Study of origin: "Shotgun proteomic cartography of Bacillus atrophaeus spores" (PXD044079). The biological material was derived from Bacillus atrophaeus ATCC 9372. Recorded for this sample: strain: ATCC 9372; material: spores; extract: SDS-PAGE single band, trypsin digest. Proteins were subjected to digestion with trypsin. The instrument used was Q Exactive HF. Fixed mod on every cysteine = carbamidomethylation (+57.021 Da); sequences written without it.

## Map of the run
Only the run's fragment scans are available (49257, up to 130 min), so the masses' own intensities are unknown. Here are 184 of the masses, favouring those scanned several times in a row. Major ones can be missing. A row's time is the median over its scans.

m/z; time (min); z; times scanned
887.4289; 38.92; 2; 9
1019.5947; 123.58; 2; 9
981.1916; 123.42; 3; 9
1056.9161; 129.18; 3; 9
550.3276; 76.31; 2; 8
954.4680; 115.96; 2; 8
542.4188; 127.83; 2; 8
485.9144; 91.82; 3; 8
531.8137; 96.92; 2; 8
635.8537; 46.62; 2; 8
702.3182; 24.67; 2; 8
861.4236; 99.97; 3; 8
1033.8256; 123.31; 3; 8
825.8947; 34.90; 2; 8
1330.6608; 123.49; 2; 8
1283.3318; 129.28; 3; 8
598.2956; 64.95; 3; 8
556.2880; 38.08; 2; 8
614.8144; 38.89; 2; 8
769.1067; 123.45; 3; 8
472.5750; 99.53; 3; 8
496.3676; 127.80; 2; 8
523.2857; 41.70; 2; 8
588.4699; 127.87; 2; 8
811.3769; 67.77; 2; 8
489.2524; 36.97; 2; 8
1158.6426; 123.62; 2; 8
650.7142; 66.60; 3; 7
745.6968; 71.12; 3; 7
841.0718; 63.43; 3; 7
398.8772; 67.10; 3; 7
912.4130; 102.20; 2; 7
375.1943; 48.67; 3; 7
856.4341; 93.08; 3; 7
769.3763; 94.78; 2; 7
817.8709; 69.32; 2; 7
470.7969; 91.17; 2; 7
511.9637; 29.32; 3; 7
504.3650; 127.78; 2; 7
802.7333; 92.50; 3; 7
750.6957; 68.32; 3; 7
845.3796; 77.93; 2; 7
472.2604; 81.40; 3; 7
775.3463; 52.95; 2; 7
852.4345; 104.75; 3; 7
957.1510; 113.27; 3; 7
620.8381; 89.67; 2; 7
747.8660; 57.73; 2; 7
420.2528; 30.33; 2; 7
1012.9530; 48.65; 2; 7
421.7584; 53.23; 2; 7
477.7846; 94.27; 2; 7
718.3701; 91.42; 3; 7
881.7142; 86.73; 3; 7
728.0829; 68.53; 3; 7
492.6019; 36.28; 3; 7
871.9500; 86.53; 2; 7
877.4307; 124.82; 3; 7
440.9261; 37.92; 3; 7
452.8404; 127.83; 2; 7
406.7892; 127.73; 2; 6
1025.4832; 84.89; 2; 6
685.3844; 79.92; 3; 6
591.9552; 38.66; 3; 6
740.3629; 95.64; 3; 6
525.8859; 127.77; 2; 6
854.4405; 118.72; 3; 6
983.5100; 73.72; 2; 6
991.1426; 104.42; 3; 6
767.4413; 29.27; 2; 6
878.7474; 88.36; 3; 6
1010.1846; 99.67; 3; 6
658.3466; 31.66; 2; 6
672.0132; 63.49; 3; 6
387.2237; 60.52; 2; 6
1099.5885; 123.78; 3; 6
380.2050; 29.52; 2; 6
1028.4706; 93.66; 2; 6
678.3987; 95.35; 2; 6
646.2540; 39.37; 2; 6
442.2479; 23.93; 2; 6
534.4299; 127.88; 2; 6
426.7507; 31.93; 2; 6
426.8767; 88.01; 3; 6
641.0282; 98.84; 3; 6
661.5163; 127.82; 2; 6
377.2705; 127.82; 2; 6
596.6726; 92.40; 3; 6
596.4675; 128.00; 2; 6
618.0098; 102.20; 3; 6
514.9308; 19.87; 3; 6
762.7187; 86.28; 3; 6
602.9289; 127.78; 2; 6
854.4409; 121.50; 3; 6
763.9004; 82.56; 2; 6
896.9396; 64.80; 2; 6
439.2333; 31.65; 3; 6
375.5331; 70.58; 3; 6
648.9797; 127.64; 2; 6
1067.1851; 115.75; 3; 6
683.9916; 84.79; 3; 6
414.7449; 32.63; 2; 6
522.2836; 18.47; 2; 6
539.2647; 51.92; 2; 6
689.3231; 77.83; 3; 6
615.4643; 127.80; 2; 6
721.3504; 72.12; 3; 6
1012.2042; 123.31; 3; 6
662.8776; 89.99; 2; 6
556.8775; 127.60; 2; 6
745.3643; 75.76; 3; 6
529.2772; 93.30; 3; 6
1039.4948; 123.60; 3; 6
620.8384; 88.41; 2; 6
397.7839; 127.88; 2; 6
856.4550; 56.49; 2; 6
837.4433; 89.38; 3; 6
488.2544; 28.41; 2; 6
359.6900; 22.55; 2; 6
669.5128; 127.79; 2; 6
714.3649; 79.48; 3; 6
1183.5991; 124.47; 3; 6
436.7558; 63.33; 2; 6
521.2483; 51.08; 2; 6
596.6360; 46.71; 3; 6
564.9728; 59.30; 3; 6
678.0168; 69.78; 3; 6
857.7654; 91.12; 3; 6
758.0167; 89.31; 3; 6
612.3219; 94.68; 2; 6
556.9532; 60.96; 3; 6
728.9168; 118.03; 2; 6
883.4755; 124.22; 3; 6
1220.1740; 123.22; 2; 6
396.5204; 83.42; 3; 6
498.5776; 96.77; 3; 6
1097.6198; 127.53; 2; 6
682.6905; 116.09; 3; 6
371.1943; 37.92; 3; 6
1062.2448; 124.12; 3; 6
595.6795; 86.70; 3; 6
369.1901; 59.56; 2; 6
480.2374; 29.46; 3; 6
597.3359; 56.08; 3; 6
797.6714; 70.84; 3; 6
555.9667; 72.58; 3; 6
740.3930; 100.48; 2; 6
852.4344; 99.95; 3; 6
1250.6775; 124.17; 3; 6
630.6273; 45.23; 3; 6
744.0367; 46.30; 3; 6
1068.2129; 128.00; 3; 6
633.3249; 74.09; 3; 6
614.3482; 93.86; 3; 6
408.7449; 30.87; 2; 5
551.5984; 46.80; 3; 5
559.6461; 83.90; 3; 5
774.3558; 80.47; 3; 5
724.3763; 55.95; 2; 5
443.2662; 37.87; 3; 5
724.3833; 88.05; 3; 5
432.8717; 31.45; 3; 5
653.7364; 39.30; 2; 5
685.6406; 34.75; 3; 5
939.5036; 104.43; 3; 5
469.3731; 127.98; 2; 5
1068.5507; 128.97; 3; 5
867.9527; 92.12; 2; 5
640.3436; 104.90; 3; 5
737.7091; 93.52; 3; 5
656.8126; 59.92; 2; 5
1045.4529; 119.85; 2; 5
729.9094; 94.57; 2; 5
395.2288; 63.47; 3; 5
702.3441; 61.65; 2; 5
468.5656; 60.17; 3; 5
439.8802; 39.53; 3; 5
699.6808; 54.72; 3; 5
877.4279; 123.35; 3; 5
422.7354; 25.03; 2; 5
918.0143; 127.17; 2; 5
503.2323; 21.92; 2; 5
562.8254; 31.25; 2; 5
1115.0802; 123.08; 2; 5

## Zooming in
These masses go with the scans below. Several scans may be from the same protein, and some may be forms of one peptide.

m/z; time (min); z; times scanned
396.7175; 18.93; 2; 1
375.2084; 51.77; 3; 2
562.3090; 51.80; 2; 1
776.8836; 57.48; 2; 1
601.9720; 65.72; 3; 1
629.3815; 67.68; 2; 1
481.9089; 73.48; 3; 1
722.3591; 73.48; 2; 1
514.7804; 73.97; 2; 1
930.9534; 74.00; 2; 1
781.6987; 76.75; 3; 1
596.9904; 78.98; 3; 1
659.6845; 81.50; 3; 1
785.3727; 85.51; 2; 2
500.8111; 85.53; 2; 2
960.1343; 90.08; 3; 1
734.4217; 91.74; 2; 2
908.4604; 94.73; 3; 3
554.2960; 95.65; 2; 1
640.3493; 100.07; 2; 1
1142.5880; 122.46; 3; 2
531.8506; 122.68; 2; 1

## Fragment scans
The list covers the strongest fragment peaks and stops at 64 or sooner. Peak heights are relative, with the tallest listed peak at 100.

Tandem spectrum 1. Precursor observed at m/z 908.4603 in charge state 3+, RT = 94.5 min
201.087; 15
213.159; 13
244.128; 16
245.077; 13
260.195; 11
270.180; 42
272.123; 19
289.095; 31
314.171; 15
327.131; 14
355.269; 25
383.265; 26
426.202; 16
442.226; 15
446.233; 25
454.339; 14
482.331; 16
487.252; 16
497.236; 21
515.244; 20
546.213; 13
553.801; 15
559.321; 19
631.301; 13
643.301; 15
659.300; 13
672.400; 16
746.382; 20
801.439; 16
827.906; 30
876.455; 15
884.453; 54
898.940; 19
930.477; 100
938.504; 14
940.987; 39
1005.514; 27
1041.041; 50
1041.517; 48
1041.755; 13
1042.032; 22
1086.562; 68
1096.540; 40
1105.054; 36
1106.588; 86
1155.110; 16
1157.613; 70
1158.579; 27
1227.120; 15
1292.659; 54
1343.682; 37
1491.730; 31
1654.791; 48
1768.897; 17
Peptide candidates:
  AAESGVQAEIIYAQGEPAHEILNNAK | near certain, 99%
Source protein: Universal stress protein (BATR1942_17650, A0ABM5M2S6)
Identified fragments:
201.087; 15 int AE
213.159; 13 n/a
244.128; 16 a3
245.077; 13 n/a
260.195; 11 n/a
270.180; 42 n/a
272.123; 19 b3
289.095; 31 n/a
314.171; 15 int AEI
327.131; 14 n/a
355.269; 25 n/a
383.265; 26 n/a
426.202; 16 n/a
442.226; 15 int QAEI
446.233; 25 y4
454.339; 14 n/a
482.331; 16 n/a
487.252; 16 a6
497.236; 21 b6-H2O
515.244; 20 b6
546.213; 13 n/a
553.801; 15 y10 2+
559.321; 19 y5
631.301; 13 n/a
643.301; 15 b7
659.300; 13 n/a
672.400; 16 y6
746.382; 20 y14 2+
801.439; 16 y7
827.906; 30 y15 2+
876.455; 15 n/a
884.453; 54 y16 2+
898.940; 19 n/a
930.477; 100 n/a
938.504; 14 y8
940.987; 39 y17 2+
1005.514; 27 y18 2+
1041.041; 50 y19 2+
1041.517; 48 n/a
1041.755; 13 n/a
1042.032; 22 n/a
1086.562; 68 n/a
1096.540; 40 y20-NH3 2+
1105.054; 36 y20 2+
1106.588; 86 y10
1155.110; 16 n/a
1157.613; 70 n/a
1158.579; 27 n/a
1227.120; 15 n/a
1292.659; 54 y12
1343.682; 37 n/a
1491.730; 31 y14
1654.791; 48 y15
1768.897; 17 n/a

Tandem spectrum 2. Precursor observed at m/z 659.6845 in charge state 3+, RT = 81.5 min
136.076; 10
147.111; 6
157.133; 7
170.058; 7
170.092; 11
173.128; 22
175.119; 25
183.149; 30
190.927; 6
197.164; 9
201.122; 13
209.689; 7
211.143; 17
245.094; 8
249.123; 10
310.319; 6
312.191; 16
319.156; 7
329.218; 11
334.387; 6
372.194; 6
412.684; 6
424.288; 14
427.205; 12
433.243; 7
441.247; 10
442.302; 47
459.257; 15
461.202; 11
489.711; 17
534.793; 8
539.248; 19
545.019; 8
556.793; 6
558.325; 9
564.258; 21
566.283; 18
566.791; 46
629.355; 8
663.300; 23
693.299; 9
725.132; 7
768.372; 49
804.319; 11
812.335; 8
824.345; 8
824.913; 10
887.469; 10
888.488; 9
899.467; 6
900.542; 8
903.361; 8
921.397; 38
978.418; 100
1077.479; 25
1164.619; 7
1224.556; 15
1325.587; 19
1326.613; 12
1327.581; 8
Peptide candidates:
  SLKLPITFVGPMEHHDR | near certain, 99%
Source protein: Enzyme with sugar binding fold protein (BATR1942_12730, A0ABM5M033)
Identified fragments:
136.076; 10 n/a
147.111; 6 n/a
157.133; 7 n/a
170.058; 7 n/a
170.092; 11 n/a
173.128; 22 a2
175.119; 25 y1
183.149; 30 int LP-CO
190.927; 6 n/a
197.164; 9 n/a
201.122; 13 b2
209.689; 7 n/a
211.143; 17 int LP
245.094; 8 n/a
249.123; 10 int TF
310.319; 6 n/a
312.191; 16 b3-NH3
319.156; 7 n/a
329.218; 11 b3
334.387; 6 n/a
372.194; 6 n/a
412.684; 6 n/a
424.288; 14 b4-H2O
427.205; 12 y3
433.243; 7 n/a
441.247; 10 n/a
442.302; 47 b4
459.257; 15 int PITF
461.202; 11 y7 2+
489.711; 17 y8 2+
534.793; 8 n/a
539.248; 19 y9 2+
545.019; 8 n/a
556.793; 6 n/a
558.325; 9 int PITFV
564.258; 21 y4
566.283; 18 n/a
566.791; 46 n/a
629.355; 8 n/a
663.300; 23 y11 2+
693.299; 9 y5
725.132; 7 n/a
768.372; 49 y13 2+
804.319; 11 n/a
812.335; 8 n/a
824.345; 8 y6
824.913; 10 y14 2+
887.469; 10 n/a
888.488; 9 n/a
899.467; 6 n/a
900.542; 8 b8
903.361; 8 n/a
921.397; 38 y7
978.418; 100 y8
1077.479; 25 y9
1164.619; 7 n/a
1224.556; 15 y10
1325.587; 19 y11
1326.613; 12 n/a
1327.581; 8 n/a

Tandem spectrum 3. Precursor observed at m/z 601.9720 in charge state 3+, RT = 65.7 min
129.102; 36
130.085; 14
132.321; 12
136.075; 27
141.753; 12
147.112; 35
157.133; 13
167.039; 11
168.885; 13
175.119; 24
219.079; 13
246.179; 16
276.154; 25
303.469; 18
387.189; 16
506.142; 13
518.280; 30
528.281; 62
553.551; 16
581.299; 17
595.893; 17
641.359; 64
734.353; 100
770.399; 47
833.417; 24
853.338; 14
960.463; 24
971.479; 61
Peptide candidates:
  RIEEIESNVSEIEEK | near certain, 99%
Source protein: ABC transporter ATP-binding protein (BATR1942_00495, A0ABM5LT88)
Identified fragments:
129.102; 36 y1-H2O
130.085; 14 y1-NH3
132.321; 12 n/a
136.075; 27 n/a
141.753; 12 n/a
147.112; 35 y1
157.133; 13 n/a
167.039; 11 n/a
168.885; 13 n/a
175.119; 24 n/a
219.079; 13 n/a
246.179; 16 n/a
276.154; 25 y2
303.469; 18 n/a
387.189; 16 y3-H2O
506.142; 13 n/a
518.280; 30 y4
528.281; 62 n/a
553.551; 16 n/a
581.299; 17 n/a
595.893; 17 n/a
641.359; 64 b5
734.353; 100 y6
770.399; 47 b6
833.417; 24 y7
853.338; 14 n/a
960.463; 24 n/a
971.479; 61 b8

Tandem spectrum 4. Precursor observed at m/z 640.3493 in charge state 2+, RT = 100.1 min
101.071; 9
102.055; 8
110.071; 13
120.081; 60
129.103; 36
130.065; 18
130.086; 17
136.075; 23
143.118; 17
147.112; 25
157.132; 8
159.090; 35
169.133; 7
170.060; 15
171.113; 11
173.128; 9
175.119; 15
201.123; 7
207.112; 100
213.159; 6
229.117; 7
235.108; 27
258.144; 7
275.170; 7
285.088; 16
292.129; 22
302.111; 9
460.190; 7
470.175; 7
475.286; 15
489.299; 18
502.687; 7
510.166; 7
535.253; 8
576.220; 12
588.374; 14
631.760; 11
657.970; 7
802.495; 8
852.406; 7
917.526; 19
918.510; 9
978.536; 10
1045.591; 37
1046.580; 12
Peptide candidates:
  SFGADTILTNIK | near certain, 99%
Source protein: ABC transporter ATP-binding protein (BATR1942_00495, A0ABM5LT88)
Identified fragments:
101.071; 9 n/a
102.055; 8 n/a
110.071; 13 n/a
120.081; 60 F immonium
129.103; 36 y1-H2O
130.065; 18 n/a
130.086; 17 y1-NH3
136.075; 23 n/a
143.118; 17 n/a
147.112; 25 y1
157.132; 8 n/a
159.090; 35 n/a
169.133; 7 n/a
170.060; 15 n/a
171.113; 11 n/a
173.128; 9 n/a
175.119; 15 n/a
201.123; 7 n/a
207.112; 100 a2
213.159; 6 n/a
229.117; 7 n/a
235.108; 27 b2
258.144; 7 n/a
275.170; 7 n/a
285.088; 16 n/a
292.129; 22 b3
302.111; 9 n/a
460.190; 7 n/a
470.175; 7 n/a
475.286; 15 y4
489.299; 18 n/a
502.687; 7 n/a
510.166; 7 n/a
535.253; 8 n/a
576.220; 12 n/a
588.374; 14 y5
631.760; 11 n/a
657.970; 7 n/a
802.495; 8 y7
852.406; 7 n/a
917.526; 19 y8
918.510; 9 n/a
978.536; 10 n/a
1045.591; 37 y10
1046.580; 12 n/a

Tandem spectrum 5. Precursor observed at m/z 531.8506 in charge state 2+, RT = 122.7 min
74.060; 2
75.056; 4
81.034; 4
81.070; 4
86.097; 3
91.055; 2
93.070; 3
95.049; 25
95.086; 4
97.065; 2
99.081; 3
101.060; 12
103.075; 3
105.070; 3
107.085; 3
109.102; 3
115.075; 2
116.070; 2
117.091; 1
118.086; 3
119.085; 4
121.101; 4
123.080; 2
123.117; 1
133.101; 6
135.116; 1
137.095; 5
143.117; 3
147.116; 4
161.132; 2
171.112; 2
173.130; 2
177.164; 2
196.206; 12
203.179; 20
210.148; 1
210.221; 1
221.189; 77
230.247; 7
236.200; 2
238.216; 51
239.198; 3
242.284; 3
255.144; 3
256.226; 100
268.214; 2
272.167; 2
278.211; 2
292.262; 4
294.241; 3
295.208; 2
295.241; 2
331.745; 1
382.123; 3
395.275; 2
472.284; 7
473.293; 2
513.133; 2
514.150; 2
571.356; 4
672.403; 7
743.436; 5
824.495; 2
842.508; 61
Peptide candidates: no confident match

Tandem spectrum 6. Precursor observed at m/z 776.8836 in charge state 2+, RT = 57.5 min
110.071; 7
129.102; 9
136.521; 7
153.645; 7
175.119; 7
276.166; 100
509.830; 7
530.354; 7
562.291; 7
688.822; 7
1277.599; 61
Peptide candidates:
  LETAFSEVREDTR | very likely, 90%
Source protein: 1-phosphofructokinase (BATR1942_04960, A0ABM5LVM1)
Identified fragments:
110.071; 7 n/a
129.102; 9 n/a
136.521; 7 n/a
153.645; 7 n/a
175.119; 7 y1
276.166; 100 y2
509.830; 7 n/a
530.354; 7 n/a
562.291; 7 b5
688.822; 7 n/a
1277.599; 61 b11

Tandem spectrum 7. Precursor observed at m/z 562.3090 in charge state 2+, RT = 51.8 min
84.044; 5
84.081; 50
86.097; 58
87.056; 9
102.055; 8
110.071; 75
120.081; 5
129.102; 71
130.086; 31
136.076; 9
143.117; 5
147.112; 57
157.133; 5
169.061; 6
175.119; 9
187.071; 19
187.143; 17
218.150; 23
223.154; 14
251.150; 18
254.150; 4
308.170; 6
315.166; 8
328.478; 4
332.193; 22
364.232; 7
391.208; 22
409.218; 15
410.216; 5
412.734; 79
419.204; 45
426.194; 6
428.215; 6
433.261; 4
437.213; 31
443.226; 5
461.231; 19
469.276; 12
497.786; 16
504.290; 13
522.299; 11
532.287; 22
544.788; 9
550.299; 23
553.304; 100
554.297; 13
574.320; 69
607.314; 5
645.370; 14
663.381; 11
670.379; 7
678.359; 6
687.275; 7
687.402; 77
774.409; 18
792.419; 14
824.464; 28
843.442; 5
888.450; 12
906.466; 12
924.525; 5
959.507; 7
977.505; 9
Peptide candidates:
  EGLHILENAK | near certain, 99%
Source protein: Universal stress protein (BATR1942_17650, A0ABM5M2S6)
Identified fragments:
84.044; 5 E-H2O immonium
84.081; 50 K-NH3 immonium
86.097; 58 L/I immonium
87.056; 9 N immonium
102.055; 8 a1
110.071; 75 H immonium
120.081; 5 n/a
129.102; 71 y1-H2O
130.086; 31 y1-NH3
136.076; 9 n/a
143.117; 5 n/a
147.112; 57 y1
157.133; 5 n/a
169.061; 6 b2-H2O
175.119; 9 n/a
187.071; 19 b2
187.143; 17 n/a
218.150; 23 y2
223.154; 14 int LH-CO
251.150; 18 int LH
254.150; 4 n/a
308.170; 6 int GLH
315.166; 8 y3-NH3
328.478; 4 n/a
332.193; 22 y3
364.232; 7 int LHI
391.208; 22 n/a
409.218; 15 a4
410.216; 5 n/a
412.734; 79 y7 2+
419.204; 45 b4-H2O
426.194; 6 n/a
428.215; 6 int LENA
433.261; 4 n/a
437.213; 31 b4
443.226; 5 y4-H2O
461.231; 19 y4
469.276; 12 y8 2+
497.786; 16 y9 2+
504.290; 13 n/a
522.299; 11 a5
532.287; 22 b5-H2O
544.788; 9 n/a
550.299; 23 b5
553.304; 100 prec-H2O 2+
554.297; 13 n/a
574.320; 69 y5
607.314; 5 n/a
645.370; 14 b6-H2O
663.381; 11 b6
670.379; 7 y6-NH3
678.359; 6 n/a
687.275; 7 n/a
687.402; 77 y6
774.409; 18 b7-H2O
792.419; 14 b7
824.464; 28 y7
843.442; 5 n/a
888.450; 12 b8-H2O
906.466; 12 b8
924.525; 5 n/a
959.507; 7 n/a
977.505; 9 b9

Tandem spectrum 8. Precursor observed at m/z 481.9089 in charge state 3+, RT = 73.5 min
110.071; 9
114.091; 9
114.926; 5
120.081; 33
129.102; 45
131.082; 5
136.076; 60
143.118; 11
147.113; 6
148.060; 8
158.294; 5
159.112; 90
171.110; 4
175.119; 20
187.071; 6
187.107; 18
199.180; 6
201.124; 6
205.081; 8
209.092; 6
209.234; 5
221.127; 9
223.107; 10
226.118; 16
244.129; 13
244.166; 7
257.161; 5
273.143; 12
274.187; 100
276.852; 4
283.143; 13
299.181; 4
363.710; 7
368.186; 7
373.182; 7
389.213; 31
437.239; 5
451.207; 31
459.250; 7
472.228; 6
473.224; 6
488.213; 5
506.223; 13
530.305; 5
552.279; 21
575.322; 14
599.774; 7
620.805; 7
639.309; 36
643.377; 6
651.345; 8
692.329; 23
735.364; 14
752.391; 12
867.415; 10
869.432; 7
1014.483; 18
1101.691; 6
Peptide candidates:
  SVDKFDLSYDVR | near certain, 99%
Source protein: RNA polymerase sigma factor (BATR1942_10005, A0ABN3ZBG1)
Identified fragments:
110.071; 9 n/a
114.091; 9 n/a
114.926; 5 n/a
120.081; 33 F immonium
129.102; 45 n/a
131.082; 5 n/a
136.076; 60 Y immonium
143.118; 11 n/a
147.113; 6 n/a
148.060; 8 n/a
158.294; 5 n/a
159.112; 90 a2
171.110; 4 n/a
175.119; 20 y1
187.071; 6 n/a
187.107; 18 b2
199.180; 6 n/a
201.124; 6 int LS
205.081; 8 n/a
209.092; 6 n/a
209.234; 5 n/a
221.127; 9 n/a
223.107; 10 n/a
226.118; 16 n/a
244.129; 13 int DK
244.166; 7 n/a
257.161; 5 y2-NH3
273.143; 12 n/a
274.187; 100 y2
276.852; 4 n/a
283.143; 13 n/a
299.181; 4 n/a
363.710; 7 n/a
368.186; 7 y6-NH3 2+
373.182; 7 n/a
389.213; 31 y3
437.239; 5 n/a
451.207; 31 n/a
459.250; 7 n/a
472.228; 6 n/a
473.224; 6 n/a
488.213; 5 n/a
506.223; 13 int DKFD
530.305; 5 n/a
552.279; 21 y4
575.322; 14 n/a
599.774; 7 n/a
620.805; 7 y10-NH3 2+
639.309; 36 y5
643.377; 6 n/a
651.345; 8 n/a
692.329; 23 b6
735.364; 14 y6-NH3
752.391; 12 y6
867.415; 10 y7
869.432; 7 n/a
1014.483; 18 y8
1101.691; 6 n/a

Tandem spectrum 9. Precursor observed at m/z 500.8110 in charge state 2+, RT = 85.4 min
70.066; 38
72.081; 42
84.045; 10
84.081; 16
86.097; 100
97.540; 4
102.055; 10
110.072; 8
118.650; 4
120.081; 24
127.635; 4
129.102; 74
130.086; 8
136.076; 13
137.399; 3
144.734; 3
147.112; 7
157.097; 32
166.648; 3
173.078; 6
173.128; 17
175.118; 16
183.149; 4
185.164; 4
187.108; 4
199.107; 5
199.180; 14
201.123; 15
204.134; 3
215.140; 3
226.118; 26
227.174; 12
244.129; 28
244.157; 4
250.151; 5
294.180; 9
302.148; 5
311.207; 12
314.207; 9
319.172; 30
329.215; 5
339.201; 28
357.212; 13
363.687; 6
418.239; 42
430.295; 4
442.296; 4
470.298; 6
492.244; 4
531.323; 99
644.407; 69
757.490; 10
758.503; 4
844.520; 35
Peptide candidates:
  GVSLIIVGSR | near certain, 99%
Source protein: Universal stress protein (BATR1942_17650, A0ABM5M2S6)
Identified fragments:
70.066; 38 n/a
72.081; 42 V immonium
84.045; 10 n/a
84.081; 16 n/a
86.097; 100 L/I immonium
97.540; 4 n/a
102.055; 10 n/a
110.072; 8 n/a
118.650; 4 n/a
120.081; 24 n/a
127.635; 4 n/a
129.102; 74 a2
130.086; 8 n/a
136.076; 13 n/a
137.399; 3 n/a
144.734; 3 n/a
147.112; 7 n/a
157.097; 32 b2
166.648; 3 n/a
173.078; 6 n/a
173.128; 17 int SL-CO
175.118; 16 y1
183.149; 4 n/a
185.164; 4 n/a
187.108; 4 int VS
199.107; 5 n/a
199.180; 14 int LI-CO
201.123; 15 int SL
204.134; 3 n/a
215.140; 3 n/a
226.118; 26 b3-H2O
227.174; 12 int LI
244.129; 28 b3
244.157; 4 n/a
250.151; 5 n/a
294.180; 9 n/a
302.148; 5 y3-NH3
311.207; 12 n/a
314.207; 9 int SLI
319.172; 30 y3
329.215; 5 a4
339.201; 28 b4-H2O
357.212; 13 b4
363.687; 6 n/a
418.239; 42 y4
430.295; 4 n/a
442.296; 4 n/a
470.298; 6 b5
492.244; 4 n/a
531.323; 99 y5
644.407; 69 y6
757.490; 10 y7
758.503; 4 n/a
844.520; 35 y8

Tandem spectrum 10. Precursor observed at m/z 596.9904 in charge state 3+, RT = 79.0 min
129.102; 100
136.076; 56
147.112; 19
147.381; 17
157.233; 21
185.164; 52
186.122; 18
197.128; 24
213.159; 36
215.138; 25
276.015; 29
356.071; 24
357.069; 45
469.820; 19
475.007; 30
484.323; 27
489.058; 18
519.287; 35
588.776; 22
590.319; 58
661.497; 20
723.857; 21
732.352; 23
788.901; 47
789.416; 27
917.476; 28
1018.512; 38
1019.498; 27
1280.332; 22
Peptide candidates:
  VLLEMGKGEEIAGSSIR | very likely, 90%
Source protein: Cysteine desulfurase (BATR1942_12530, A0ABM5M027)
Identified fragments:
129.102; 100 n/a
136.076; 56 n/a
147.112; 19 n/a
147.381; 17 n/a
157.233; 21 n/a
185.164; 52 a2
186.122; 18 n/a
197.128; 24 n/a
213.159; 36 b2
215.138; 25 n/a
276.015; 29 n/a
356.071; 24 n/a
357.069; 45 n/a
469.820; 19 n/a
475.007; 30 n/a
484.323; 27 n/a
489.058; 18 n/a
519.287; 35 y5
588.776; 22 n/a
590.319; 58 y6
661.497; 20 n/a
723.857; 21 n/a
732.352; 23 y14 2+
788.901; 47 y15 2+
789.416; 27 n/a
917.476; 28 n/a
1018.512; 38 y10
1019.498; 27 n/a
1280.332; 22 n/a

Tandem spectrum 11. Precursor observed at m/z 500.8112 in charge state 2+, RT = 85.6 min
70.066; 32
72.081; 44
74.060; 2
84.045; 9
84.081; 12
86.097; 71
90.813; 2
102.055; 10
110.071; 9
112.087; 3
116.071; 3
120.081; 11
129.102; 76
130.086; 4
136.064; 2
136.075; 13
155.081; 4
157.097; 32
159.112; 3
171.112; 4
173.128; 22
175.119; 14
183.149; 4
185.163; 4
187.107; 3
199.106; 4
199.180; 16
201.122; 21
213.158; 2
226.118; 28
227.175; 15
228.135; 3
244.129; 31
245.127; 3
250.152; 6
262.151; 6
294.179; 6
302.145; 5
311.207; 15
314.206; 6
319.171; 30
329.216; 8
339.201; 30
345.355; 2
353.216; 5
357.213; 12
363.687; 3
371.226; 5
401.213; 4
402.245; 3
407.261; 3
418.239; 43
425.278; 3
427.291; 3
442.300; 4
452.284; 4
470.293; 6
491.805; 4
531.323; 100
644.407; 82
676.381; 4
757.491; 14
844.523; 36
Same precursor as scan 9 and at about the same time. Recurring here: that scan's b5, y1, y3, y4, y5, y6, y7 and y8.
Peptide candidates:
  GVSLIIVGSR | near certain, 99%
Source protein: Universal stress protein (BATR1942_17650, A0ABM5M2S6)
Identified fragments:
70.066; 32 n/a
72.081; 44 V immonium
74.060; 2 n/a
84.045; 9 n/a
84.081; 12 n/a
86.097; 71 L/I immonium
90.813; 2 n/a
102.055; 10 n/a
110.071; 9 n/a
112.087; 3 R-NH3 immonium
116.071; 3 n/a
120.081; 11 n/a
129.102; 76 a2
130.086; 4 n/a
136.064; 2 n/a
136.075; 13 n/a
155.081; 4 n/a
157.097; 32 b2
159.112; 3 int VS-CO
171.112; 4 n/a
173.128; 22 int SL-CO
175.119; 14 y1
183.149; 4 n/a
185.163; 4 int IV-CO
187.107; 3 int VS
199.106; 4 n/a
199.180; 16 int LI-CO
201.122; 21 int SL
213.158; 2 int IV
226.118; 28 b3-H2O
227.175; 15 int LI
228.135; 3 n/a
244.129; 31 b3
245.127; 3 n/a
250.152; 6 n/a
262.151; 6 y2
294.179; 6 n/a
302.145; 5 y3-NH3
311.207; 15 n/a
314.206; 6 int SLI
319.171; 30 y3
329.216; 8 a4
339.201; 30 b4-H2O
345.355; 2 n/a
353.216; 5 n/a
357.213; 12 b4
363.687; 3 n/a
371.226; 5 n/a
401.213; 4 y4-NH3
402.245; 3 n/a
407.261; 3 n/a
418.239; 43 y4
425.278; 3 n/a
427.291; 3 int SLII
442.300; 4 a5
452.284; 4 b5-H2O
470.293; 6 b5
491.805; 4 prec-H2O 2+
531.323; 100 y5
644.407; 82 y6
676.381; 4 n/a
757.491; 14 y7
844.523; 36 y8

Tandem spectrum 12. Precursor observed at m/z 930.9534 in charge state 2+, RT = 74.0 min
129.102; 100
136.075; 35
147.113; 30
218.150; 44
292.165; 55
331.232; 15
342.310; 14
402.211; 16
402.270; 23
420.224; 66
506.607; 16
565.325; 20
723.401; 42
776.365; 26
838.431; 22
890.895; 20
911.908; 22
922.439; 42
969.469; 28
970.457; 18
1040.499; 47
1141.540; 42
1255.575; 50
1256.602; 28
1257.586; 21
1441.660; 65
Peptide candidates:
  YKQWNTAMDASYAIAK | near certain, 99%
Source protein: Enzyme with sugar binding fold protein (BATR1942_12730, A0ABM5M033)
Identified fragments:
129.102; 100 y1-H2O
136.075; 35 Y immonium
147.113; 30 y1
218.150; 44 y2
292.165; 55 b2
331.232; 15 y3
342.310; 14 n/a
402.211; 16 b3-H2O
402.270; 23 y4
420.224; 66 b3
506.607; 16 n/a
565.325; 20 y5
723.401; 42 y7
776.365; 26 y14-H2O 2+
838.431; 22 y8
890.895; 20 n/a
911.908; 22 n/a
922.439; 42 prec-NH3 2+
969.469; 28 y9
970.457; 18 n/a
1040.499; 47 y10
1141.540; 42 y11
1255.575; 50 n/a
1256.602; 28 n/a
1257.586; 21 n/a
1441.660; 65 y13

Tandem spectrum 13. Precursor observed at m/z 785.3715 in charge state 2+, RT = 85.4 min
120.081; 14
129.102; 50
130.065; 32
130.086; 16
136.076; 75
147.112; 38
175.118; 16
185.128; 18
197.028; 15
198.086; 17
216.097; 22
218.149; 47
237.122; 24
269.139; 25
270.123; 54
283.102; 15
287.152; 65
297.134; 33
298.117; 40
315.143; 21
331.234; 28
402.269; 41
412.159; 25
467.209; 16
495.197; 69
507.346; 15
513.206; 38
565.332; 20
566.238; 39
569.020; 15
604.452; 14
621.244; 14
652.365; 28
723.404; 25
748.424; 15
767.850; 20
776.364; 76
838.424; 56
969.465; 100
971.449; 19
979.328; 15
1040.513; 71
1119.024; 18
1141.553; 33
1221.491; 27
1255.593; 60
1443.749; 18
Compared with scan 12, the neutral mass is about 291.16 Da lighter. Shared peaks include that scan's y3, y4, y5, y7, y8, y9, y10 and y11.
Peptide candidates:
  QWNTAMDASYAIAK | near certain, 99%
Source protein: Enzyme with sugar binding fold protein (BATR1942_12730, A0ABM5M033)
Identified fragments:
120.081; 14 n/a
129.102; 50 y1-H2O
130.065; 32 n/a
130.086; 16 y1-NH3
136.076; 75 Y immonium
147.112; 38 y1
175.118; 16 n/a
185.128; 18 int AI
197.028; 15 n/a
198.086; 17 int NT-H2O
216.097; 22 int NT
218.149; 47 y2
237.122; 24 n/a
269.139; 25 n/a
270.123; 54 n/a
283.102; 15 n/a
287.152; 65 a2
297.134; 33 b2-H2O
298.117; 40 b2-NH3
315.143; 21 b2
331.234; 28 y3
402.269; 41 y4
412.159; 25 b3-NH3
467.209; 16 n/a
495.197; 69 n/a
507.346; 15 n/a
513.206; 38 b4-NH3
565.332; 20 y5
566.238; 39 n/a
569.020; 15 n/a
604.452; 14 n/a
621.244; 14 n/a
652.365; 28 y6
723.404; 25 y7
748.424; 15 n/a
767.850; 20 n/a
776.364; 76 prec-H2O 2+
838.424; 56 y8
969.465; 100 y9
971.449; 19 n/a
979.328; 15 n/a
1040.513; 71 y10
1119.024; 18 n/a
1141.553; 33 y11
1221.491; 27 b11-H2O
1255.593; 60 y12
1443.749; 18 n/a

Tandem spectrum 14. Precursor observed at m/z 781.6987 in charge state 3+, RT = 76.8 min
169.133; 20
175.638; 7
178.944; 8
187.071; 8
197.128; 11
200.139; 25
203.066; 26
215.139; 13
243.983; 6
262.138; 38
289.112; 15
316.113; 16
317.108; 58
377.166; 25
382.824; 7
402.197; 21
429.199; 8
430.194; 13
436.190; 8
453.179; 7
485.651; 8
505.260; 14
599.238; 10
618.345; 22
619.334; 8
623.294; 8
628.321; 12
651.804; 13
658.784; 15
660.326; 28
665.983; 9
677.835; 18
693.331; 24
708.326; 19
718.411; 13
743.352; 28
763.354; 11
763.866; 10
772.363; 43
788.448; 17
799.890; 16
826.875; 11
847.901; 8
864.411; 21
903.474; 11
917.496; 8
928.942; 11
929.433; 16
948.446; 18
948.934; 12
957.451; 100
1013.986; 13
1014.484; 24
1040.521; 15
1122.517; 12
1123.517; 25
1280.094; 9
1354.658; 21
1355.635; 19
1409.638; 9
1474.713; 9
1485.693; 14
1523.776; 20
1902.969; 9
Peptide candidates:
  SDNIGEEIMGEQHDAVLKDDK | near certain, 99%
Source protein: Enzyme with sugar binding fold protein (BATR1942_12730, A0ABM5M033)
Identified fragments:
169.133; 20 n/a
175.638; 7 n/a
178.944; 8 n/a
187.071; 8 int GE
197.128; 11 n/a
200.139; 25 n/a
203.066; 26 b2
215.139; 13 n/a
243.983; 6 n/a
262.138; 38 y2
289.112; 15 a3
316.113; 16 int GEE
317.108; 58 b3
377.166; 25 y3
382.824; 7 n/a
402.197; 21 a4
429.199; 8 int IGEE
430.194; 13 b4
436.190; 8 n/a
453.179; 7 n/a
485.651; 8 n/a
505.260; 14 y4
599.238; 10 n/a
618.345; 22 y5
619.334; 8 n/a
623.294; 8 n/a
628.321; 12 n/a
651.804; 13 n/a
658.784; 15 n/a
660.326; 28 n/a
665.983; 9 n/a
677.835; 18 y12 2+
693.331; 24 n/a
708.326; 19 n/a
718.411; 13 n/a
743.352; 28 y13 2+
763.354; 11 n/a
763.866; 10 n/a
772.363; 43 n/a
788.448; 17 y7
799.890; 16 y14 2+
826.875; 11 n/a
847.901; 8 n/a
864.411; 21 y15 2+
903.474; 11 y8
917.496; 8 n/a
928.942; 11 y16 2+
929.433; 16 n/a
948.446; 18 y17-H2O 2+
948.934; 12 y17-NH3 2+
957.451; 100 y17 2+
1013.986; 13 y18 2+
1014.484; 24 y18 2+ isotope
1040.521; 15 y9
1122.517; 12 n/a
1123.517; 25 n/a
1280.094; 9 n/a
1354.658; 21 y12
1355.635; 19 n/a
1409.638; 9 n/a
1474.713; 9 n/a
1485.693; 14 y13
1523.776; 20 n/a
1902.969; 9 n/a

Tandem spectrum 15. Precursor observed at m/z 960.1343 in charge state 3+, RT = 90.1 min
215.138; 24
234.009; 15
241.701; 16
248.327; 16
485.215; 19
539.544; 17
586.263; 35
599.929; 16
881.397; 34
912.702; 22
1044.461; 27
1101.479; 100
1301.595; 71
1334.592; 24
Peptide candidates:
  TLEPDKGTISYGSNISIGYYDQEQAK isolated at M+1 | toss-up, 60%
Source protein: ABC transporter ATP-binding protein (BATR1942_00495, A0ABM5LT88), if the peptide is right
Identified fragments:
215.138; 24 b2
234.009; 15 n/a
241.701; 16 n/a
248.327; 16 n/a
485.215; 19 n/a
539.544; 17 n/a
586.263; 35 n/a
599.929; 16 n/a
881.397; 34 y7
912.702; 22 n/a
1044.461; 27 y8
1101.479; 100 y9
1301.595; 71 y11
1334.592; 24 n/a

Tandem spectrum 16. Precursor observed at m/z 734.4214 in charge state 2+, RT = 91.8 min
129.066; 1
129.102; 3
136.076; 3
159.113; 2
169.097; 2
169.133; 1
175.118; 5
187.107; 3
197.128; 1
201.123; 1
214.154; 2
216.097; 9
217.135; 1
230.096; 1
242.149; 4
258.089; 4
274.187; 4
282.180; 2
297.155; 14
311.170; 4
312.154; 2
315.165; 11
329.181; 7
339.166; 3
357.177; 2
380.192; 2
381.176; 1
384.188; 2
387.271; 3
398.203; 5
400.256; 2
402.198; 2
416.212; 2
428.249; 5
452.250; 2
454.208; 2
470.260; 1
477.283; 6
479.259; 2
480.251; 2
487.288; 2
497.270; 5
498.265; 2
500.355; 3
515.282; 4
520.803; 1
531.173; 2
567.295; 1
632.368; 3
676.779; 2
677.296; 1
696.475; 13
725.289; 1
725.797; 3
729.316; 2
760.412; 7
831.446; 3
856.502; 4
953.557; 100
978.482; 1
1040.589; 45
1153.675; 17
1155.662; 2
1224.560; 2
Peptide candidates:
  VSQLSPCPVLIVR | near certain, 99%
Source protein: Universal stress protein (BATR1942_17650, A0ABM5M2S6)
Identified fragments:
129.066; 1 n/a
129.102; 3 n/a
136.076; 3 n/a
159.113; 2 a2
169.097; 2 b2-H2O
169.133; 1 int PV-CO
175.118; 5 y1
187.107; 3 b2
197.128; 1 int PV
201.123; 1 int LS
214.154; 2 int QL-CO
216.097; 9 int SQ
217.135; 1 n/a
230.096; 1 int PC-CO
242.149; 4 int QL
258.089; 4 int PC
274.187; 4 y2
282.180; 2 n/a
297.155; 14 b3-H2O
311.170; 4 int SQL-H2O
312.154; 2 n/a
315.165; 11 b3
329.181; 7 int SQL
339.166; 3 n/a
357.177; 2 n/a
380.192; 2 n/a
381.176; 1 n/a
384.188; 2 n/a
387.271; 3 y3
398.203; 5 n/a
400.256; 2 a4
402.198; 2 n/a
416.212; 2 int SQLS
428.249; 5 b4
452.250; 2 n/a
454.208; 2 int PCPV
470.260; 1 n/a
477.283; 6 y8 2+
479.259; 2 n/a
480.251; 2 n/a
487.288; 2 a5
497.270; 5 b5-H2O
498.265; 2 n/a
500.355; 3 y4
515.282; 4 b5
520.803; 1 y9 2+
531.173; 2 n/a
567.295; 1 int PCPVL
632.368; 3 y11-H2O 2+
676.779; 2 n/a
677.296; 1 n/a
696.475; 13 y6
725.289; 1 n/a
725.797; 3 n/a
729.316; 2 n/a
760.412; 7 n/a
831.446; 3 n/a
856.502; 4 y7
953.557; 100 y8
978.482; 1 n/a
1040.589; 45 y9
1153.675; 17 y10
1155.662; 2 n/a
1224.560; 2 n/a

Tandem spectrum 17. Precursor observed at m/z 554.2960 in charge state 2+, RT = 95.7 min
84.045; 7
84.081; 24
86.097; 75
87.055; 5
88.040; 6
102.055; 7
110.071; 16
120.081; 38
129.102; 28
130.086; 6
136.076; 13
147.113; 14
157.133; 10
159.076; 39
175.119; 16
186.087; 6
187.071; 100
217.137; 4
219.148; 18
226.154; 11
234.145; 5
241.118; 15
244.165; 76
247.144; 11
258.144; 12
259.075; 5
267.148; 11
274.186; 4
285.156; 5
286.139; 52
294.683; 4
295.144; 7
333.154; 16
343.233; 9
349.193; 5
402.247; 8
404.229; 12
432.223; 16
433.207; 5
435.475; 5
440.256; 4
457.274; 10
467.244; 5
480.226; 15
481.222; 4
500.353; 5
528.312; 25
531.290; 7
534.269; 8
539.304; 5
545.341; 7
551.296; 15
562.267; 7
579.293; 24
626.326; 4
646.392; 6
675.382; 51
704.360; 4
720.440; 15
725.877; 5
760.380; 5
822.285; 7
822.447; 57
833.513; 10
Peptide candidates:
  DAVFFANVPK | near certain, 99%
Source protein: 1-phosphofructokinase (BATR1942_04960, A0ABM5LVM1)
Identified fragments:
84.045; 7 n/a
84.081; 24 K-NH3 immonium
86.097; 75 n/a
87.055; 5 N immonium
88.040; 6 a1
102.055; 7 n/a
110.071; 16 n/a
120.081; 38 F immonium
129.102; 28 y1-H2O
130.086; 6 y1-NH3
136.076; 13 n/a
147.113; 14 y1
157.133; 10 n/a
159.076; 39 a2
175.119; 16 n/a
186.087; 6 int AN
187.071; 100 b2
217.137; 4 n/a
219.148; 18 int VF-CO
226.154; 11 y2-H2O
234.145; 5 n/a
241.118; 15 n/a
244.165; 76 y2
247.144; 11 int VF
258.144; 12 a3
259.075; 5 n/a
267.148; 11 int FF-CO
274.186; 4 n/a
285.156; 5 int ANV
286.139; 52 b3
294.683; 4 n/a
295.144; 7 int FF
333.154; 16 int FAN
343.233; 9 y3
349.193; 5 n/a
402.247; 8 n/a
404.229; 12 n/a
432.223; 16 int FANV
433.207; 5 b4
435.475; 5 n/a
440.256; 4 n/a
457.274; 10 y4
467.244; 5 n/a
480.226; 15 int FFAN
481.222; 4 n/a
500.353; 5 n/a
528.312; 25 y5
531.290; 7 n/a
534.269; 8 n/a
539.304; 5 n/a
545.341; 7 n/a
551.296; 15 n/a
562.267; 7 b5-H2O
579.293; 24 n/a
626.326; 4 n/a
646.392; 6 n/a
675.382; 51 y6
704.360; 4 n/a
720.440; 15 n/a
725.877; 5 n/a
760.380; 5 n/a
822.285; 7 n/a
822.447; 57 y7
833.513; 10 n/a

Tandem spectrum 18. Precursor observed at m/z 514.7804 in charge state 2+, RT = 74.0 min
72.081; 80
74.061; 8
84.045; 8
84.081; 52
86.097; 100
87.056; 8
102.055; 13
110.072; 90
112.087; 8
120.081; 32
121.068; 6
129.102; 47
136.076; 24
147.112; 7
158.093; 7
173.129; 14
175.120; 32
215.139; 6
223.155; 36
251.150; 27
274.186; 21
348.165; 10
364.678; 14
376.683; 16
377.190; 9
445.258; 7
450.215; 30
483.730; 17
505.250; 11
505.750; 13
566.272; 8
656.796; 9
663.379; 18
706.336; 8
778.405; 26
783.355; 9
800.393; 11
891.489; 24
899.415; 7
Peptide candidates:
  HLDFLEVR | near certain, 99%
Source protein: Pullulanase (BATR1942_12770, A0ABM5M058)
Identified fragments:
72.081; 80 V immonium
74.061; 8 n/a
84.045; 8 E-H2O immonium
84.081; 52 n/a
86.097; 100 L/I immonium
87.056; 8 n/a
102.055; 13 E immonium
110.072; 90 H immonium
112.087; 8 R-NH3 immonium
120.081; 32 F immonium
121.068; 6 n/a
129.102; 47 n/a
136.076; 24 n/a
147.112; 7 n/a
158.093; 7 y1-NH3
173.129; 14 n/a
175.120; 32 y1
215.139; 6 n/a
223.155; 36 a2
251.150; 27 b2
274.186; 21 y2
348.165; 10 b3-H2O
364.678; 14 n/a
376.683; 16 n/a
377.190; 9 n/a
445.258; 7 n/a
450.215; 30 n/a
483.730; 17 n/a
505.250; 11 n/a
505.750; 13 n/a
566.272; 8 n/a
656.796; 9 n/a
663.379; 18 y5
706.336; 8 n/a
778.405; 26 y6
783.355; 9 n/a
800.393; 11 n/a
891.489; 24 y7
899.415; 7 n/a

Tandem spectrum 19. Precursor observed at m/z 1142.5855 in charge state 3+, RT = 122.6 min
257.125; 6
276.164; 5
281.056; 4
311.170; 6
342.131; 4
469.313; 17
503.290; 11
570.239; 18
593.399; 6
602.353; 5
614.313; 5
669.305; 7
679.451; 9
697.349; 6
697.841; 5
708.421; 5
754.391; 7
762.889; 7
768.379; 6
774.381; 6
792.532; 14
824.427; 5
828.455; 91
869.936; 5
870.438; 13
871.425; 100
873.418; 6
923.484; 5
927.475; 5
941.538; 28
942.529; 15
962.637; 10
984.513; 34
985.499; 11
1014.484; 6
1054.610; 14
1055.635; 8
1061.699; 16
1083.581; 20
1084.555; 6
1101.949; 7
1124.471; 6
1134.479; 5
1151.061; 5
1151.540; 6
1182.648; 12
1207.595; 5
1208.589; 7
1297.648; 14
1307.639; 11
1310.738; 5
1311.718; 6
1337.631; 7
Peptide candidates:
  LGVTSGSATAFSEELGTEEFVQQLLPEVQVTR isolated at M+3 | very likely, 90%
Source protein: 1-phosphofructokinase (BATR1942_04960, A0ABM5LVM1)
Identified fragments:
257.125; 6 n/a
276.164; 5 y2
281.056; 4 n/a
311.170; 6 n/a
342.131; 4 n/a
469.313; 17 n/a
503.290; 11 y4
570.239; 18 n/a
593.399; 6 n/a
602.353; 5 y5
614.313; 5 n/a
669.305; 7 n/a
679.451; 9 n/a
697.349; 6 n/a
697.841; 5 n/a
708.421; 5 n/a
754.391; 7 n/a
762.889; 7 n/a
768.379; 6 n/a
774.381; 6 n/a
792.532; 14 n/a
824.427; 5 n/a
828.455; 91 y7
869.936; 5 n/a
870.438; 13 n/a
871.425; 100 n/a
873.418; 6 n/a
923.484; 5 n/a
927.475; 5 n/a
941.538; 28 y8
942.529; 15 n/a
962.637; 10 n/a
984.513; 34 n/a
985.499; 11 n/a
1014.484; 6 n/a
1054.610; 14 y9
1055.635; 8 n/a
1061.699; 16 n/a
1083.581; 20 n/a
1084.555; 6 n/a
1101.949; 7 n/a
1124.471; 6 n/a
1134.479; 5 n/a
1151.061; 5 n/a
1151.540; 6 n/a
1182.648; 12 n/a
1207.595; 5 y21-NH3 2+
1208.589; 7 b13
1297.648; 14 n/a
1307.639; 11 n/a
1310.738; 5 y11
1311.718; 6 n/a
1337.631; 7 b14

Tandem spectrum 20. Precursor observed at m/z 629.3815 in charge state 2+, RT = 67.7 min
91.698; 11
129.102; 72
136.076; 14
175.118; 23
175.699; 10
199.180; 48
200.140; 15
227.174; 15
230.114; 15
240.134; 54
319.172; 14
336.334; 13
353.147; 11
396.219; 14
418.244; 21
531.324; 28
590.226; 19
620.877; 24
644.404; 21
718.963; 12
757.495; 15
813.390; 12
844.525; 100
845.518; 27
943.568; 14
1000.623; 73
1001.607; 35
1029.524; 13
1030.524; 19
Relative to scan 11, this peptide measures about 257.14 Da heavier. Recurring here: scan 11's y1, y3, y4, y5, y6, y7 and y8.
Peptide candidates:
  EKGVSLIIVGSR | near certain, 99%
Source protein: Universal stress protein (BATR1942_17650, A0ABM5M2S6)
Identified fragments:
91.698; 11 n/a
129.102; 72 n/a
136.076; 14 n/a
175.118; 23 y1
175.699; 10 n/a
199.180; 48 int LI-CO
200.140; 15 n/a
227.174; 15 int LI
230.114; 15 n/a
240.134; 54 b2-H2O
319.172; 14 y3
336.334; 13 n/a
353.147; 11 n/a
396.219; 14 b4-H2O
418.244; 21 y4
531.324; 28 y5
590.226; 19 n/a
620.877; 24 prec-NH3 2+
644.404; 21 y6
718.963; 12 n/a
757.495; 15 y7
813.390; 12 n/a
844.525; 100 y8
845.518; 27 n/a
943.568; 14 n/a
1000.623; 73 y10
1001.607; 35 n/a
1029.524; 13 n/a
1030.524; 19 n/a

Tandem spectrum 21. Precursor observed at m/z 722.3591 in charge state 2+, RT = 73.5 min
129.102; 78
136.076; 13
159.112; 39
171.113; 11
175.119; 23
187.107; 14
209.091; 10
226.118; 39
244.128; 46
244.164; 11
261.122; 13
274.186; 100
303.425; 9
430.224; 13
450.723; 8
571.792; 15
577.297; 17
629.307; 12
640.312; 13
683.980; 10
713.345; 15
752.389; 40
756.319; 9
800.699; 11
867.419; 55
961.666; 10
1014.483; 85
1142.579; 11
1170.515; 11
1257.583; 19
Same neutral mass as scan 8, in a different charge state and at about the same time. Recurring here: scan 8's b2, y1, y2, y6, y7 and y8.
Peptide candidates:
  SVDKFDLSYDVR | near certain, 99%
Source protein: RNA polymerase sigma factor (BATR1942_10005, A0ABN3ZBG1)
Identified fragments:
129.102; 78 n/a
136.076; 13 Y immonium
159.112; 39 a2
171.113; 11 n/a
175.119; 23 y1
187.107; 14 b2
209.091; 10 n/a
226.118; 39 n/a
244.128; 46 int DK
244.164; 11 n/a
261.122; 13 n/a
274.186; 100 y2
303.425; 9 n/a
430.224; 13 b4
450.723; 8 n/a
571.792; 15 y9 2+
577.297; 17 b5
629.307; 12 y10 2+
640.312; 13 n/a
683.980; 10 n/a
713.345; 15 prec-H2O 2+
752.389; 40 y6
756.319; 9 n/a
800.699; 11 n/a
867.419; 55 y7
961.666; 10 n/a
1014.483; 85 y8
1142.579; 11 y9
1170.515; 11 b10
1257.583; 19 n/a

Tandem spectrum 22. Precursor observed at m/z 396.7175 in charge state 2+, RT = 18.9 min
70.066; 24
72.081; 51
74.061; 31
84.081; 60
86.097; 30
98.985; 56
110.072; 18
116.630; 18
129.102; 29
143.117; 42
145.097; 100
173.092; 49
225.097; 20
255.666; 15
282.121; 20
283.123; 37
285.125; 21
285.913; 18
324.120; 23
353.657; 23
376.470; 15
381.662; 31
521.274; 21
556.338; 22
Peptide candidates:
  TAVLM(ox)NK | very likely, 90%
Source protein: Enzyme with sugar binding fold protein (BATR1942_12730, A0ABM5M033)
Identified fragments:
70.066; 24 n/a
72.081; 51 V immonium
74.061; 31 a1
84.081; 60 K-NH3 immonium
86.097; 30 L/I immonium
98.985; 56 n/a
110.072; 18 n/a
116.630; 18 n/a
129.102; 29 y1-H2O
143.117; 42 n/a
145.097; 100 a2
173.092; 49 b2
225.097; 20 n/a
255.666; 15 n/a
282.121; 20 n/a
283.123; 37 n/a
285.125; 21 n/a
285.913; 18 n/a
324.120; 23 n/a
353.657; 23 n/a
376.470; 15 n/a
381.662; 31 n/a
521.274; 21 y4
556.338; 22 n/a

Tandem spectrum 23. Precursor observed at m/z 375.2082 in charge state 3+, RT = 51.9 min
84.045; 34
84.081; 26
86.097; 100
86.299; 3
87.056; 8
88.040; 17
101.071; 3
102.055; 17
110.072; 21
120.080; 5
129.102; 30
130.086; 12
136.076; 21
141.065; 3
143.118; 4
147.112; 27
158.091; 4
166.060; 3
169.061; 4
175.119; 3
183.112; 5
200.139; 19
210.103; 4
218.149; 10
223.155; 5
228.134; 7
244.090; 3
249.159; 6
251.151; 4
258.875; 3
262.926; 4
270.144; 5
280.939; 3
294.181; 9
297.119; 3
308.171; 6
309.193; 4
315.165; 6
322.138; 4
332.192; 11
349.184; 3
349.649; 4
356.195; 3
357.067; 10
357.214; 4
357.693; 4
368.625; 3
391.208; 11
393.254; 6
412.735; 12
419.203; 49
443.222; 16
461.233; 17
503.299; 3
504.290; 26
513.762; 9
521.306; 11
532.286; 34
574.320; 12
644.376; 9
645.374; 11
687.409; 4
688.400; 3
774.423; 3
Same neutral mass as scan 7, in a different charge state and at about the same time. Shared peaks include scan 7's y1, y2, y3, y4, y5, y6 and y7 2+.
Peptide candidates:
  EGLHILENAK | near certain, 99%
Source protein: Universal stress protein (BATR1942_17650, A0ABM5M2S6)
Identified fragments:
84.045; 34 E-H2O immonium
84.081; 26 K-NH3 immonium
86.097; 100 L/I immonium
86.299; 3 n/a
87.056; 8 N immonium
88.040; 17 n/a
101.071; 3 n/a
102.055; 17 a1
110.072; 21 H immonium
120.080; 5 n/a
129.102; 30 y1-H2O
130.086; 12 y1-NH3
136.076; 21 n/a
141.065; 3 n/a
143.118; 4 n/a
147.112; 27 y1
158.091; 4 n/a
166.060; 3 n/a
169.061; 4 b2-H2O
175.119; 3 n/a
183.112; 5 n/a
200.139; 19 y2-H2O
210.103; 4 b4-H2O 2+
218.149; 10 y2
223.155; 5 int LH-CO
228.134; 7 n/a
244.090; 3 int EN
249.159; 6 n/a
251.151; 4 int LH
258.875; 3 n/a
262.926; 4 n/a
270.144; 5 n/a
280.939; 3 n/a
294.181; 9 n/a
297.119; 3 n/a
308.171; 6 int GLH
309.193; 4 n/a
315.165; 6 y3-NH3
322.138; 4 n/a
332.192; 11 y3
349.184; 3 n/a
349.649; 4 n/a
356.195; 3 n/a
357.067; 10 n/a
357.214; 4 n/a
357.693; 4 n/a
368.625; 3 n/a
391.208; 11 n/a
393.254; 6 n/a
412.735; 12 y7 2+
419.203; 49 b4-H2O
443.222; 16 y4-H2O
461.233; 17 y4
503.299; 3 n/a
504.290; 26 n/a
513.762; 9 n/a
521.306; 11 n/a
532.286; 34 b5-H2O
574.320; 12 y5
644.376; 9 n/a
645.374; 11 b6-H2O
687.409; 4 y6
688.400; 3 n/a
774.423; 3 b7-H2O

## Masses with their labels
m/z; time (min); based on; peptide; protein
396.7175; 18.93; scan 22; TAVLM(ox)NK; Enzyme with sugar binding fold protein (A0ABM5M033)
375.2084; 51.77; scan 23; EGLHILENAK; Universal stress protein (A0ABM5M2S6)
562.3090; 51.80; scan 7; EGLHILENAK; Universal stress protein (A0ABM5M2S6)
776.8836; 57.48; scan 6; LETAFSEVREDTR; 1-phosphofructokinase (A0ABM5LVM1)
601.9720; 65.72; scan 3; RIEEIESNVSEIEEK; ABC transporter ATP-binding protein (A0ABM5LT88)
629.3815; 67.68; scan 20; EKGVSLIIVGSR; Universal stress protein (A0ABM5M2S6)
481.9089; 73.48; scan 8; SVDKFDLSYDVR; RNA polymerase sigma factor (A0ABN3ZBG1)
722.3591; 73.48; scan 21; SVDKFDLSYDVR; RNA polymerase sigma factor (A0ABN3ZBG1)
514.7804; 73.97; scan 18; HLDFLEVR; Pullulanase (A0ABM5M058)
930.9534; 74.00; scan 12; YKQWNTAMDASYAIAK; Enzyme with sugar binding fold protein (A0ABM5M033)
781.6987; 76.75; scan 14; SDNIGEEIMGEQHDAVLKDDK; Enzyme with sugar binding fold protein (A0ABM5M033)
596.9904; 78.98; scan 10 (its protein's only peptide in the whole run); VLLEMGKGEEIAGSSIR; Cysteine desulfurase (A0ABM5M027) (rests on one peptide)
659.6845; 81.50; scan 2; SLKLPITFVGPMEHHDR; Enzyme with sugar binding fold protein (A0ABM5M033)
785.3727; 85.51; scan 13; QWNTAMDASYAIAK; Enzyme with sugar binding fold protein (A0ABM5M033)
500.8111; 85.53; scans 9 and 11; GVSLIIVGSR; Universal stress protein (A0ABM5M2S6)
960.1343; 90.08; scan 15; TLEPDKGTISYGSNISIGYYDQEQAK isolated at M+1 (uncertain); ABC transporter ATP-binding protein (A0ABM5LT88), if the peptide is right
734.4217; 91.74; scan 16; VSQLSPCPVLIVR; Universal stress protein (A0ABM5M2S6)
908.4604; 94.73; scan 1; AAESGVQAEIIYAQGEPAHEILNNAK; Universal stress protein (A0ABM5M2S6)
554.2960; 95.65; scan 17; DAVFFANVPK; 1-phosphofructokinase (A0ABM5LVM1)
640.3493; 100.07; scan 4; SFGADTILTNIK; ABC transporter ATP-binding protein (A0ABM5LT88)
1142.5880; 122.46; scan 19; LGVTSGSATAFSEELGTEEFVQQLLPEVQVTR isolated at M+3; 1-phosphofructokinase (A0ABM5LVM1)
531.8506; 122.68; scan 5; no label; -

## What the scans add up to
- Scans 1, 7, 9, 11, 16, 20 and 23: 5 peptides of Universal stress protein (BATR1942_17650, A0ABM5M2S6). These scans cover residues 70-79, 82-119 and 136-148 of its 148 residues.
- Scans 2, 12, 13, 14 and 22: 5 peptides of Enzyme with sugar binding fold protein (BATR1942_12730, A0ABM5M033). These scans cover residues 25-62, 71-77 and 89-104 of its 148 residues.
- Scans 3 and 4: 2 peptides of ABC transporter ATP-binding protein (BATR1942_00495, A0ABM5LT88). These scans cover residues 11-22 and 579-593 of its 642 residues. Scan 15 may belong here too.
- Scans 6, 17 and 19: 3 peptides of 1-phosphofructokinase (BATR1942_04960, A0ABM5LVM1). These scans cover residues 76-88, 229-238 and 271-302 of its 303 residues.